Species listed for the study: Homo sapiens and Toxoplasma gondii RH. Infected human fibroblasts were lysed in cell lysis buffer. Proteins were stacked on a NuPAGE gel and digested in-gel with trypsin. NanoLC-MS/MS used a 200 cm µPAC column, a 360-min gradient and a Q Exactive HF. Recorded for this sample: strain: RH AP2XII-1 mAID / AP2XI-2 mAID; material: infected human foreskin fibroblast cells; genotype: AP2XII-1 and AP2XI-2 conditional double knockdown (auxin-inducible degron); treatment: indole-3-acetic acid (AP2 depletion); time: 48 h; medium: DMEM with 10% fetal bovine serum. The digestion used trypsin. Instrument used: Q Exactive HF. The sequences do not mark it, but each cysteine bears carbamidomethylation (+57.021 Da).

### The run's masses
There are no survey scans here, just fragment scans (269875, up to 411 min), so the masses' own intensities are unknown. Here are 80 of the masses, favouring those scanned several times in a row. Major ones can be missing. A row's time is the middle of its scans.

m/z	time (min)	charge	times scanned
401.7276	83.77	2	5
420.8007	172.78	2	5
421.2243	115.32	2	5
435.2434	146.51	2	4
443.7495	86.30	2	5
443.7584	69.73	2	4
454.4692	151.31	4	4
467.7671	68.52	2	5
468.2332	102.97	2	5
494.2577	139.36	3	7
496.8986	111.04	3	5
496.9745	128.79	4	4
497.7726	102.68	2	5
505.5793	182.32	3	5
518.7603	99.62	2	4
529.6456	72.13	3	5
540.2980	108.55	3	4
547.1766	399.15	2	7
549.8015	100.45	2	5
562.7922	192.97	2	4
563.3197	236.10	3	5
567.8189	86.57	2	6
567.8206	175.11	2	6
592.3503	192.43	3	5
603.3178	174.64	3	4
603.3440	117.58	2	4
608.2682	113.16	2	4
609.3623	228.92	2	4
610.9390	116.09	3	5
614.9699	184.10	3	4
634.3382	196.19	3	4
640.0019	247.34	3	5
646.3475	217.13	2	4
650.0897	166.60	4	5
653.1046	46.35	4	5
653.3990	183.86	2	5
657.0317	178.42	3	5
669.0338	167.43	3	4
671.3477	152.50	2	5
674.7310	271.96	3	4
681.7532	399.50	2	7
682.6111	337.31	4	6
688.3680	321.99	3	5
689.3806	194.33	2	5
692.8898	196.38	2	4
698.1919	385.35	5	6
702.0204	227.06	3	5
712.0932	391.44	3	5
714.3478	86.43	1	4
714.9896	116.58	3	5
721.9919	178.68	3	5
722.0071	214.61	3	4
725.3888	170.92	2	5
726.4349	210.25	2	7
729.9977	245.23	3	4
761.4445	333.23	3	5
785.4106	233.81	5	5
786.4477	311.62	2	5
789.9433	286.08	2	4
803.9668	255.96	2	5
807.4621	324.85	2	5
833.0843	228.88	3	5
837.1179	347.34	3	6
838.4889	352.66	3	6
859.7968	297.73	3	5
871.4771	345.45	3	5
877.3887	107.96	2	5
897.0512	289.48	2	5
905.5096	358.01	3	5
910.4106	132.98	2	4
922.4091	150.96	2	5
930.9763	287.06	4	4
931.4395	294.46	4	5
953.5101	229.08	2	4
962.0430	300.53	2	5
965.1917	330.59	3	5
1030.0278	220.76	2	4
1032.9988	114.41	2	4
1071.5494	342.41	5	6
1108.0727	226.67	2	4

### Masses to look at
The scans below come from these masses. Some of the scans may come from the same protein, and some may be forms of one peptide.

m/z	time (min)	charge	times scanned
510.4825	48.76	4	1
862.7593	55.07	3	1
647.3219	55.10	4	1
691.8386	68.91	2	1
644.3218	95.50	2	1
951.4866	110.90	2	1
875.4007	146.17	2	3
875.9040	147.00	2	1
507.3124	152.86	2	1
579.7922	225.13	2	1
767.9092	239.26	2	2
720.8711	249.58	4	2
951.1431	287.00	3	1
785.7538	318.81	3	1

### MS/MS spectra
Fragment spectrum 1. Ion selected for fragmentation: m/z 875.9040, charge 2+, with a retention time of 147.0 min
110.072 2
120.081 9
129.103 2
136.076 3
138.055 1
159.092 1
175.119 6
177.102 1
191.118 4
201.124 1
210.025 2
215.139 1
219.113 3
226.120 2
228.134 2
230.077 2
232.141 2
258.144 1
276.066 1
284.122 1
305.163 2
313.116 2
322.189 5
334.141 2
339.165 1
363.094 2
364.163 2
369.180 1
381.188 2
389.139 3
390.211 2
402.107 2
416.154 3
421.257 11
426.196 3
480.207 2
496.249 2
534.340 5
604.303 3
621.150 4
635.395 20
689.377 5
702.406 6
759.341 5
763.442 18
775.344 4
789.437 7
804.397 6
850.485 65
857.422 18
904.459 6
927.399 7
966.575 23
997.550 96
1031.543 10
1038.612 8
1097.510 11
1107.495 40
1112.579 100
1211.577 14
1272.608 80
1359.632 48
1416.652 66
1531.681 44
Fragment annotation: y_1 (175.119), y_2 (322.189), y_3 (421.257), y_4 (534.340), y_5 (635.395), y_6 (763.442), y_7 (850.485), y_8 (997.550), y_9 (1112.579), y_10 (1272.608), y_11 (1359.632), y_12 (1416.652), y_13 (1531.681), b_2 (219.113), b_3 (334.141), y_2-17 (305.163), a_2 (191.118), internal-TI (215.139), internal-CD (276.066), immonium F (120.081)
Plausible peptides:
1. FAN[+0.9840]GSCDFSQTIVFR as its M+1 isotope [probable]

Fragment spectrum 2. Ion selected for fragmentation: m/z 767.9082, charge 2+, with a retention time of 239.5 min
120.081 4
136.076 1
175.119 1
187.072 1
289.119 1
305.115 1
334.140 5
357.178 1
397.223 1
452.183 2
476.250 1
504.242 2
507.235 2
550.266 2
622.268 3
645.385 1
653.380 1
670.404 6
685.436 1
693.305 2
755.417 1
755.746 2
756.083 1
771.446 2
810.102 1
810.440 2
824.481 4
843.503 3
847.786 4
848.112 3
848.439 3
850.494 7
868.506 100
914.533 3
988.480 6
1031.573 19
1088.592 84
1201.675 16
Fragment annotation: y_1 (175.119), y_5 (670.404), y_6 (771.446), y_7 (868.506), y_8 (1031.573), y_9 (1088.592), y_10 (1201.675), b_2 (187.072), b_3 (334.140), b_5 (504.242), y_5-17 (653.380), y_7-18 (850.494), a_5 (476.250), internal-PLW (397.223), immonium F (120.081), immonium Y (136.076)
Plausible peptides:
1. DAFLGYPTPLWVR [confident]

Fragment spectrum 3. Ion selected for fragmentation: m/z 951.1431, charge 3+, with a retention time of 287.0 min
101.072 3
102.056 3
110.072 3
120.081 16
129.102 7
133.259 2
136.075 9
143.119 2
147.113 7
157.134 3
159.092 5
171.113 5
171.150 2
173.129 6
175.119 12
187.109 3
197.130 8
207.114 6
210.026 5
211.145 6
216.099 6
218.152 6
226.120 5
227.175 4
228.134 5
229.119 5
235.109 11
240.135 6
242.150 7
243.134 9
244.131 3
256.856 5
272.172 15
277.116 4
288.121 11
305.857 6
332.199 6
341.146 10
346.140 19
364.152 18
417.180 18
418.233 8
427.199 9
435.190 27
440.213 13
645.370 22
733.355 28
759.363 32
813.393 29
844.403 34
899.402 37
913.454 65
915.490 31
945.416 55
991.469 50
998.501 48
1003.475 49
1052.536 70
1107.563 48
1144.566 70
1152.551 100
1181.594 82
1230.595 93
Fragment annotation: y_1 (147.113), y_2 (218.152), y_4 (418.233), y_8 (915.490), y_10 (1181.594), b_2 (235.109), b_3 (364.152), b_4 (435.190), y_1-18 (129.102), b_3-18 (346.140), b_4-18 (417.180), a_2 (207.114), internal-AIG (242.150), internal-SEA (288.121), immonium Q (101.072), immonium E (102.056), immonium H (110.072), immonium F (120.081)
Plausible peptides:
1. FSEAIGAQSELFEFIEHQQQLAEAK as its M+1 isotope [probable]
2. FSEAIGAQ[+0.9840]SELFEFIEHQQQLAEAK [unlikely]
The 1 Da shift has two readings: isotope or deamidation.

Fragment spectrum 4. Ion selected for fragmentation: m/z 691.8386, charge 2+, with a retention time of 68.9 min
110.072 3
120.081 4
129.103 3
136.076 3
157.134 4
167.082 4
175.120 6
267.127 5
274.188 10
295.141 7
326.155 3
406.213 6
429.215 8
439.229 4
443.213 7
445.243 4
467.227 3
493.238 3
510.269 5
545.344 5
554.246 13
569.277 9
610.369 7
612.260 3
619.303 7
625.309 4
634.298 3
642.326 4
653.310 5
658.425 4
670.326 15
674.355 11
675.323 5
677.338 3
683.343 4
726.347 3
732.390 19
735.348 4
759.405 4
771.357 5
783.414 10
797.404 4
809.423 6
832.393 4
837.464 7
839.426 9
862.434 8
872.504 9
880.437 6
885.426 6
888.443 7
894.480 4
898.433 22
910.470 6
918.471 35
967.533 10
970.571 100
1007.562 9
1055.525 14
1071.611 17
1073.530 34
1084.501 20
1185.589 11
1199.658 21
Fragment annotation: y_3 (406.213), y_4 (569.277), y_5 (670.326), y_6 (783.414), y_7 (898.433), y_9 (1084.501), y_1-18 (129.103), b_5-18 (467.227), a_2 (157.134), immonium Y (136.076)
Plausible peptides:
1. ALNGEDLTYCVK [confident]

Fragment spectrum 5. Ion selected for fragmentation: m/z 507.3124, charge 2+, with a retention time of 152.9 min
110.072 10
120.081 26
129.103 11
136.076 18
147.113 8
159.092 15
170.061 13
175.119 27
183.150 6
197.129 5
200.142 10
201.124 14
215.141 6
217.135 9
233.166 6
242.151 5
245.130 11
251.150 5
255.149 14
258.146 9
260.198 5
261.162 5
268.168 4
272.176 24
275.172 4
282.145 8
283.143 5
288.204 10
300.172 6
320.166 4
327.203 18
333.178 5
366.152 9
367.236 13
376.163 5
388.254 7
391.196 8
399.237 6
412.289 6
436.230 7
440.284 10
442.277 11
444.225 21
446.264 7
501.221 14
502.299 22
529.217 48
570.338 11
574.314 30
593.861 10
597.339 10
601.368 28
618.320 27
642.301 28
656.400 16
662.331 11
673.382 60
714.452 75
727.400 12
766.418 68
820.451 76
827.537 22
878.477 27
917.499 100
Fragment annotation: y_1 (147.113), y_2 (275.172), y_3 (388.254), y_4 (502.299), y_5 (601.368), y_6 (714.452), y_7 (827.537), b_2 (300.172), y_1-18 (129.103), y_2-17 (258.146), a_2 (272.176), immonium W (159.092)
Plausible peptides:
1. WLLVNIQK [confident]
Apparently also in the isolation window: HGGNYLLFNLSER, charge 3, m/z 507.26; its peaks: y_1 (175.119), b_4 (366.152), y_3 (391.196), b_5 (529.217), y_5 (618.320), b_6 (642.301), y_7 (878.477)

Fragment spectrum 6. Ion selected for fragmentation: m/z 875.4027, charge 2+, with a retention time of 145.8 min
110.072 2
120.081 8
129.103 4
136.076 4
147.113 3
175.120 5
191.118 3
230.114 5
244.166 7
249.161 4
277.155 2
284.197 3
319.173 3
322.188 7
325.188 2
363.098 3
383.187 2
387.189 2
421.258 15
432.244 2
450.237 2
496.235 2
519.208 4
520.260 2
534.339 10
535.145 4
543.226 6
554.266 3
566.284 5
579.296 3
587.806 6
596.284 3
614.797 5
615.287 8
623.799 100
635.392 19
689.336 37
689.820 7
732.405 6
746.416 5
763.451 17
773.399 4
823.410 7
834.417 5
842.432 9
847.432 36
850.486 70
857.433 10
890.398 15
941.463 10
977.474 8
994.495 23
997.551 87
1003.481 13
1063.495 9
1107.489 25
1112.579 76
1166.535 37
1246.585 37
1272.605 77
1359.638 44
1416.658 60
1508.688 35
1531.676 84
Fragment annotation: y_1 (175.120), y_2 (322.188), y_3 (421.258), y_4 (534.339), y_5 (635.392), y_6 (763.451), y_7 (850.486), y_8 (997.551), y_9 (1112.579), y_10 (1272.605), y_11 (1359.638), y_12 (1416.658), y_13 (1531.676), y_6-17 (746.416), a_2 (191.118), internal-QT (230.114), internal-SCD (363.098), immonium F (120.081)
Plausible peptides:
1. FAN[+0.9840]GSCDFSQTIVFR [probable]

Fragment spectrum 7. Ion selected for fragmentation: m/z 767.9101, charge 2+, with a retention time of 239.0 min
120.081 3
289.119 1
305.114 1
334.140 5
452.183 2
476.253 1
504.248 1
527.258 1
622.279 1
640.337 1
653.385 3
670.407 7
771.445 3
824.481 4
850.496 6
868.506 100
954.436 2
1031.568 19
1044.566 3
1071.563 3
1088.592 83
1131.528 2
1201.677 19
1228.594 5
The same precursor as scan 2. The peaks in common include that scan's b_3, b_5, y_5, y_6, y_7, y_8, y_9 and y_10.
Fragment annotation: y_5 (670.407), y_6 (771.445), y_7 (868.506), y_8 (1031.568), y_9 (1088.592), y_10 (1201.677), b_3 (334.140), b_5 (504.248), y_5-17 (653.385), y_7-18 (850.496), y_9-17 (1071.563), a_5 (476.253), immonium F (120.081)
Plausible peptides:
1. DAFLGYPTPLWVR [confident]

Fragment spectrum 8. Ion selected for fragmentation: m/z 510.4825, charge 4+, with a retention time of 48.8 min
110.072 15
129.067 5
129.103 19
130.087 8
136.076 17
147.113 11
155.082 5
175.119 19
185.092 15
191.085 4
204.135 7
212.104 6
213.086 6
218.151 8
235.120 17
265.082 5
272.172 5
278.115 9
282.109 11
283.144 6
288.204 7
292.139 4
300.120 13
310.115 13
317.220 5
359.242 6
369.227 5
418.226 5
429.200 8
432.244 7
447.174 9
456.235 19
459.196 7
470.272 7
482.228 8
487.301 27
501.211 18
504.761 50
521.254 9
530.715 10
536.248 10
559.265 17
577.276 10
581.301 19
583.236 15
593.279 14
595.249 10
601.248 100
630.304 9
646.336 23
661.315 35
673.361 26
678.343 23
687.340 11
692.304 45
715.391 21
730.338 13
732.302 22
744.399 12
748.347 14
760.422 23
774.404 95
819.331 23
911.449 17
Fragment annotation: y_1 (147.113), y_2 (218.151), y_3 (317.220), y_4 (432.244), y_6 (661.315), y_7 (774.404), y_8(2+) (456.235), y_9(2+) (504.761), b_2 (213.086), b_3 (300.120), y_1-18 (129.103), y_1-17 (130.087), b_3-18 (282.109), a_2 (185.092), internal-PGH (292.139), internal-HGD (310.115), internal-PGHH (429.200), internal-HHGD (447.174), internal-PHLND (577.276), internal-PGHHGD (601.248), internal-PHLNDD (692.304), immonium H (110.072)
Plausible peptides:
1. DPSMPGHHGDPHLNDDVAK [confident]

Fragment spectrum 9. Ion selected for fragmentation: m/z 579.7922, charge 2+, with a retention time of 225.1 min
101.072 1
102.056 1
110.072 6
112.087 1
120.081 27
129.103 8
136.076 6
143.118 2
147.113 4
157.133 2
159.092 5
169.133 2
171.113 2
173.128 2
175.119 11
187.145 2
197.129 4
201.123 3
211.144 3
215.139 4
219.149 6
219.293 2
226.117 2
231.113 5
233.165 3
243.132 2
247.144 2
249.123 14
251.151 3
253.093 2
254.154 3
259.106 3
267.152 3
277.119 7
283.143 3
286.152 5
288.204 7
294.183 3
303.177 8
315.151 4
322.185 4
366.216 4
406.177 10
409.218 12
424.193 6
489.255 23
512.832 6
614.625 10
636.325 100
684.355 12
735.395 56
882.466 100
Fragment annotation: y_1 (175.119), y_2 (303.177), y_3 (489.255), y_4 (636.325), y_5 (735.395), y_6 (882.466), b_2 (277.119), b_3 (424.193), y_2-17 (286.152), b_2-18 (259.106), b_3-18 (406.177), a_1 (102.056), a_2 (249.123), internal-FV-28 (219.149), internal-FV (247.144), immonium Q (101.072), immonium R-17 (112.087), immonium F (120.081), immonium W (159.092)
Plausible peptides:
1. EFFVFWQR [confident]

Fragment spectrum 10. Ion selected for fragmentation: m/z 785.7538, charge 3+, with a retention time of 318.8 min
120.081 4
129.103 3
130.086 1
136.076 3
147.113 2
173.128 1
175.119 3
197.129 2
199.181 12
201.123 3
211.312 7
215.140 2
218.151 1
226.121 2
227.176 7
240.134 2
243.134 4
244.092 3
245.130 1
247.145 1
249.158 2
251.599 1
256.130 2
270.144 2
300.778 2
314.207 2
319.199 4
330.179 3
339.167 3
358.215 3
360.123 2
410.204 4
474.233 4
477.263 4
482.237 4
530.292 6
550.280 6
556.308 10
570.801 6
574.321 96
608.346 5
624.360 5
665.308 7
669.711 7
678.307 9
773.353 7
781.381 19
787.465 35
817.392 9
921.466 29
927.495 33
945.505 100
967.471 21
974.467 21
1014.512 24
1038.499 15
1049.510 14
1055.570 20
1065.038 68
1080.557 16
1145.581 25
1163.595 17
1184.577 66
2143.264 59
Fragment annotation: y_1 (147.113), y_2 (218.151), y_3 (319.199), y_5 (477.263), y_6 (574.321), y_10 (945.505), y_17(2+) (921.466), y_19(2+) (1014.512), y_20(2+) (1065.038), b_2 (227.176), b_10 (1184.577), y_1-18 (129.103), y_1-17 (130.086), y_2-17 (201.123), y_6-18 (556.308), y_10-18 (927.495), b_9-17 (1038.499), a_2 (199.181), internal-LT-18 (197.129), internal-LT (215.140), internal-LE (243.134), internal-PGT (256.130), immonium Y (136.076)
Plausible peptides:
1. ILTSVDQYLELIGNSLPGTTAK with a sodium ion in place of a proton (+21.982 Da); the site is not settled [possible]

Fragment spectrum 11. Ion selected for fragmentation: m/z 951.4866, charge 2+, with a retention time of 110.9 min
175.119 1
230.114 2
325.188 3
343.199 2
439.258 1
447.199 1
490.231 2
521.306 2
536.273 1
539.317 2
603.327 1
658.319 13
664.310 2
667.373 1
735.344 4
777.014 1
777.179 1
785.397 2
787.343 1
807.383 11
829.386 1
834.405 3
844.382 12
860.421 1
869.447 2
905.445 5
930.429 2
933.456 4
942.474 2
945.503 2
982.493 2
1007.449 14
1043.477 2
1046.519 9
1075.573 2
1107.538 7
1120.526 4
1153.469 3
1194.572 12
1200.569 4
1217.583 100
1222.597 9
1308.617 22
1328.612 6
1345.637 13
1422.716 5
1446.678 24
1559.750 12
Fragment annotation: y_1 (175.119), y_4 (490.231), y_6 (658.319), y_7 (787.343), y_8 (844.382), y_9 (1007.449), y_10 (1120.526), y_11 (1217.583), y_12 (1345.637), y_13 (1446.678), y_14 (1559.750), b_2 (230.114), b_3 (343.199), y_11-17 (1200.569), y_12-17 (1328.612), y_12-18(2+) (664.310), b_3-18 (325.188), b_4-17 (439.258), b_5-18 (539.317), b_6-18 (667.373), prec-18(2+) (942.474)
Plausible peptides:
1. QTLLTQPLYGEPAAEDR [confident]

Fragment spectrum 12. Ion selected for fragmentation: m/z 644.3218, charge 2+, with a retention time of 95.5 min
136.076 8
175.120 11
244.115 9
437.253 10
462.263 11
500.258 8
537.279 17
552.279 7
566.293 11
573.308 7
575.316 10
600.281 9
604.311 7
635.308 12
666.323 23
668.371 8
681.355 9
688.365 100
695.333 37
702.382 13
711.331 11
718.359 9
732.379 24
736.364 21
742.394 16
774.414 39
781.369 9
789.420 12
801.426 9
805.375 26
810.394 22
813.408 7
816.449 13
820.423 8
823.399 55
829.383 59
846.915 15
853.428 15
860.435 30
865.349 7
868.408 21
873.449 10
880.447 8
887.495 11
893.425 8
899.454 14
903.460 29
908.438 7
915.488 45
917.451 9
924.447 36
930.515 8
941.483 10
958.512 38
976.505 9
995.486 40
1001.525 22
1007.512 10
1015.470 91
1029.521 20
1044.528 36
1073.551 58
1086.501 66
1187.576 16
Fragment annotation: y_1 (175.120), y_4 (462.263), y_6 (688.365), y_8 (915.488), y_9 (1044.528), b_5 (600.281), y_5-18 (573.308), prec-18(2+) (635.308)
Plausible peptides:
1. GWENLPESSLR [confident]
Apparently also in the isolation window: TLTHEEVNALQEEVYR, charge 3, m/z 644.32; its peaks: y_3 (437.253), y_4 (566.293), y_5 (695.333), b_6 (711.331), y_6 (823.399), b_8 (924.447), b_9 (995.486), y_8 (1007.512)

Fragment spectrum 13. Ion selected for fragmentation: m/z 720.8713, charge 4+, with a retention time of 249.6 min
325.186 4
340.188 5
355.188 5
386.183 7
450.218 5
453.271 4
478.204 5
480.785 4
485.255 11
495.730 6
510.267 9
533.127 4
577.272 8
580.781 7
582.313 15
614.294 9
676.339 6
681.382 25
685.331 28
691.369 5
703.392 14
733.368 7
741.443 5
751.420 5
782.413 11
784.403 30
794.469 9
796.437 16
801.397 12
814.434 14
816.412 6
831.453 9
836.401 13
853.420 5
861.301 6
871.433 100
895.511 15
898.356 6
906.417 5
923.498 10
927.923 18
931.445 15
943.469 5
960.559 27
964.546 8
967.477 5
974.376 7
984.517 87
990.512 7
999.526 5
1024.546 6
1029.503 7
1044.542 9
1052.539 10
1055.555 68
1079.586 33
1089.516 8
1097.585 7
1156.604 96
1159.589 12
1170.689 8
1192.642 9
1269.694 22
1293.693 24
Fragment annotation: y_4 (510.267), y_8 (964.546), y_9 (1079.586), y_10 (1192.642), y_11 (1293.693), b_3 (325.186), b_10-17 (943.469), b_14-18(2+) (685.331), b_17-17(2+) (836.401)
Plausible peptides:
1. LNPEGGHVVGPCVAAETLDEVLIHEPK [possible]

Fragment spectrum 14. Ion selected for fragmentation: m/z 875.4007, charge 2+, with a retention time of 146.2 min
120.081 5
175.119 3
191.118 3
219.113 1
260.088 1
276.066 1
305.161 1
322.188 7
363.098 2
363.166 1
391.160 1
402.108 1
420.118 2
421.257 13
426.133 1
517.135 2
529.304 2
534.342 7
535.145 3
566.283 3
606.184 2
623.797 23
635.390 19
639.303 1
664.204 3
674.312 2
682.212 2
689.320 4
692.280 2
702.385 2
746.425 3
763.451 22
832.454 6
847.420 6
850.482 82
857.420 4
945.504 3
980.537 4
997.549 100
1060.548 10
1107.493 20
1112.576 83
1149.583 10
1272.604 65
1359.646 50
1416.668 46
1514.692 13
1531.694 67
Same precursor as scan 6 and at about the same time. The peaks in common include that scan's y_6, y_7, y_8, y_9, y_10, y_11, y_12 and y_13.
Fragment annotation: y_1 (175.119), y_2 (322.188), y_3 (421.257), y_4 (534.342), y_5 (635.390), y_6 (763.451), y_7 (850.482), y_8 (997.549), y_9 (1112.576), y_10 (1272.604), y_11 (1359.646), y_12 (1416.668), y_13 (1531.694), b_2 (219.113), b_4 (391.160), y_2-17 (305.161), y_6-17 (746.425), a_2 (191.118), a_4 (363.166), internal-N[+0.9840]GS (260.088), internal-CD (276.066), internal-SCD (363.098), internal-N[+0.9840]GSC (420.118), immonium F (120.081)
Plausible peptides:
1. FAN[+0.9840]GSCDFSQTIVFR [confident]

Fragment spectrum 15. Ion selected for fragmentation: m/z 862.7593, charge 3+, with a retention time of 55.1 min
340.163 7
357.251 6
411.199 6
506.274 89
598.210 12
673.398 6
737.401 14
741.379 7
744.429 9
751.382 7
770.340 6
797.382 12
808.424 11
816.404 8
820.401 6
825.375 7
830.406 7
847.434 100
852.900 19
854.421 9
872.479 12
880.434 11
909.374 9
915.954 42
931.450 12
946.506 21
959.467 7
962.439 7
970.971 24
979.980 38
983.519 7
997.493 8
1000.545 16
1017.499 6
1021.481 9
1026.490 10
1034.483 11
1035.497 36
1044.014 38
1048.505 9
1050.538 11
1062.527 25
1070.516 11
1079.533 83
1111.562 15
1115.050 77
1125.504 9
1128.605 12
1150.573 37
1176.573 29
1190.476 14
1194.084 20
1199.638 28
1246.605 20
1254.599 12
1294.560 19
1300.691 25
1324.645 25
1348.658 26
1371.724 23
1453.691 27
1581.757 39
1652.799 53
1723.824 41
Fragment annotation: y_4 (506.274), y_13(2+) (816.404), y_14(2+) (880.434), y_15(2+) (915.954), y_16(2+) (979.980), y_17(2+) (1044.014), y_18(2+) (1079.533), y_19(2+) (1115.050), y_20(2+) (1150.573), y_21(2+) (1194.084), y_16-18(2+) (970.971), y_17-17(2+) (1035.497), b_5-18 (340.163), b_6-18 (411.199)
Plausible peptides:
1. GAASAAAQQAQEEEELRKPDPAYR [probable]

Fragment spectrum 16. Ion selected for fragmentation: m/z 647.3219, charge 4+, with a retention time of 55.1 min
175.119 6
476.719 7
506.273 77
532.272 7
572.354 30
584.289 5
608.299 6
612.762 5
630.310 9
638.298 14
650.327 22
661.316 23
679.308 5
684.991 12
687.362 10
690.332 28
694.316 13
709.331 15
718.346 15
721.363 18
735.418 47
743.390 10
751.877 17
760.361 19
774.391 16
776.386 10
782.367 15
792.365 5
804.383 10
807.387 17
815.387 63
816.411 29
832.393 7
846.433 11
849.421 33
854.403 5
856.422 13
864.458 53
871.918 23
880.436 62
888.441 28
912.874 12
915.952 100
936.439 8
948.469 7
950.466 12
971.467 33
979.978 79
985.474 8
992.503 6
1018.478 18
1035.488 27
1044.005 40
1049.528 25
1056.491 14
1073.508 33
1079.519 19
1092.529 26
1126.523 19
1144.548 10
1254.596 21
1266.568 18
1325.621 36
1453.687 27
Same neutral mass as scan 15, in a different charge state and at about the same time. The peaks in common include that scan's y_4, y_13(2+), y_14(2+), y_15(2+), y_16(2+), y_17(2+) and y_18(2+).
Fragment annotation: y_1 (175.119), y_4 (506.273), y_6 (718.346), y_7 (846.433), y_11(2+) (687.362), y_12(2+) (751.877), y_13(2+) (816.411), y_14(2+) (880.436), y_15(2+) (915.952), y_16(2+) (979.978), y_17(2+) (1044.005), y_18(2+) (1079.519), y_13-18(2+) (807.387), y_14-17(2+) (871.918), y_16-17(2+) (971.467), y_17-17(2+) (1035.488)
Plausible peptides:
1. GAASAAAQQAQEEEELRKPDPAYR [confident]
Apparently also in the isolation window: EDGQEYGQVLR, charge 2, m/z 647.31; its peaks: y_5 (572.354), y_6 (735.418), y_7 (864.458), y_9 (1049.528)

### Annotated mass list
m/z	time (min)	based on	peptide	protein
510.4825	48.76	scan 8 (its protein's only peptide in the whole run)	DPSMPGHHGDPHLNDDVAK	Choline kinase, putative (B9QIG6) (rests on one peptide)
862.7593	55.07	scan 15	GAASAAAQQAQEEEELRKPDPAYR	Thioredoxin-like protein (B9Q2T2)
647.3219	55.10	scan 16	GAASAAAQQAQEEEELRKPDPAYR	Thioredoxin-like protein (B9Q2T2)
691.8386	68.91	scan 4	ALNGEDLTYCVK	Gas41, putative (V4YSI5)
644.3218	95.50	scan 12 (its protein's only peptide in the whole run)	GWENLPESSLR	Choline kinase, putative (B9QIG6) (rests on one peptide)
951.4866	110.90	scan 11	QTLLTQPLYGEPAAEDR	Thioredoxin-like protein (B9Q2T2)
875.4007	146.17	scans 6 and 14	FAN[+0.9840]GSCDFSQTIVFR	SUSA family (V4ZR88)
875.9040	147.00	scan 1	FAN[+0.9840]GSCDFSQTIVFR as its M+1 isotope	SUSA family (V4ZR88)
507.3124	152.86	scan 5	WLLVNIQK	Thioredoxin-like protein (B9Q2T2)
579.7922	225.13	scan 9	EFFVFWQR	Thioredoxin-like protein (B9Q2T2)
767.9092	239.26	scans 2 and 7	DAFLGYPTPLWVR	SUSA family (V4ZR88)
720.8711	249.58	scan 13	LNPEGGHVVGPCVAAETLDEVLIHEPK (uncertain)	Gas41, putative (V4YSI5), if the peptide is right
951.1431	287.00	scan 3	FSEAIGAQSELFEFIEHQQQLAEAK as its M+1 isotope	Thioredoxin-like protein (B9Q2T2)
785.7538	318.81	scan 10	ILTSVDQYLELIGNSLPGTTAK + a sodium ion in place of a proton (+21.982 Da) (site open) (only a guess)	NIBAN2, if the peptide is right

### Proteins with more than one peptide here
- Scans 1, 2, 6, 7 and 14: 2 peptides of SUSA family (BN1205_029055, V4ZR88, Toxoplasma gondii). These scans cover residues 95-122 of its 355 residues.
- Scans 3, 5, 9, 11, 15 and 16: 5 peptides of Thioredoxin-like protein (BN1205_007620, B9Q2T2, Toxoplasma gondii). These scans cover residues 119-159, 213-220, 245-252 and 293-317 of its 405 residues.
- Scans 8 and 12: 2 peptides of Choline kinase, putative (BN1205_011680, B9QIG6, Toxoplasma gondii). These scans cover residues 96-114 and 125-135 of its 630 residues.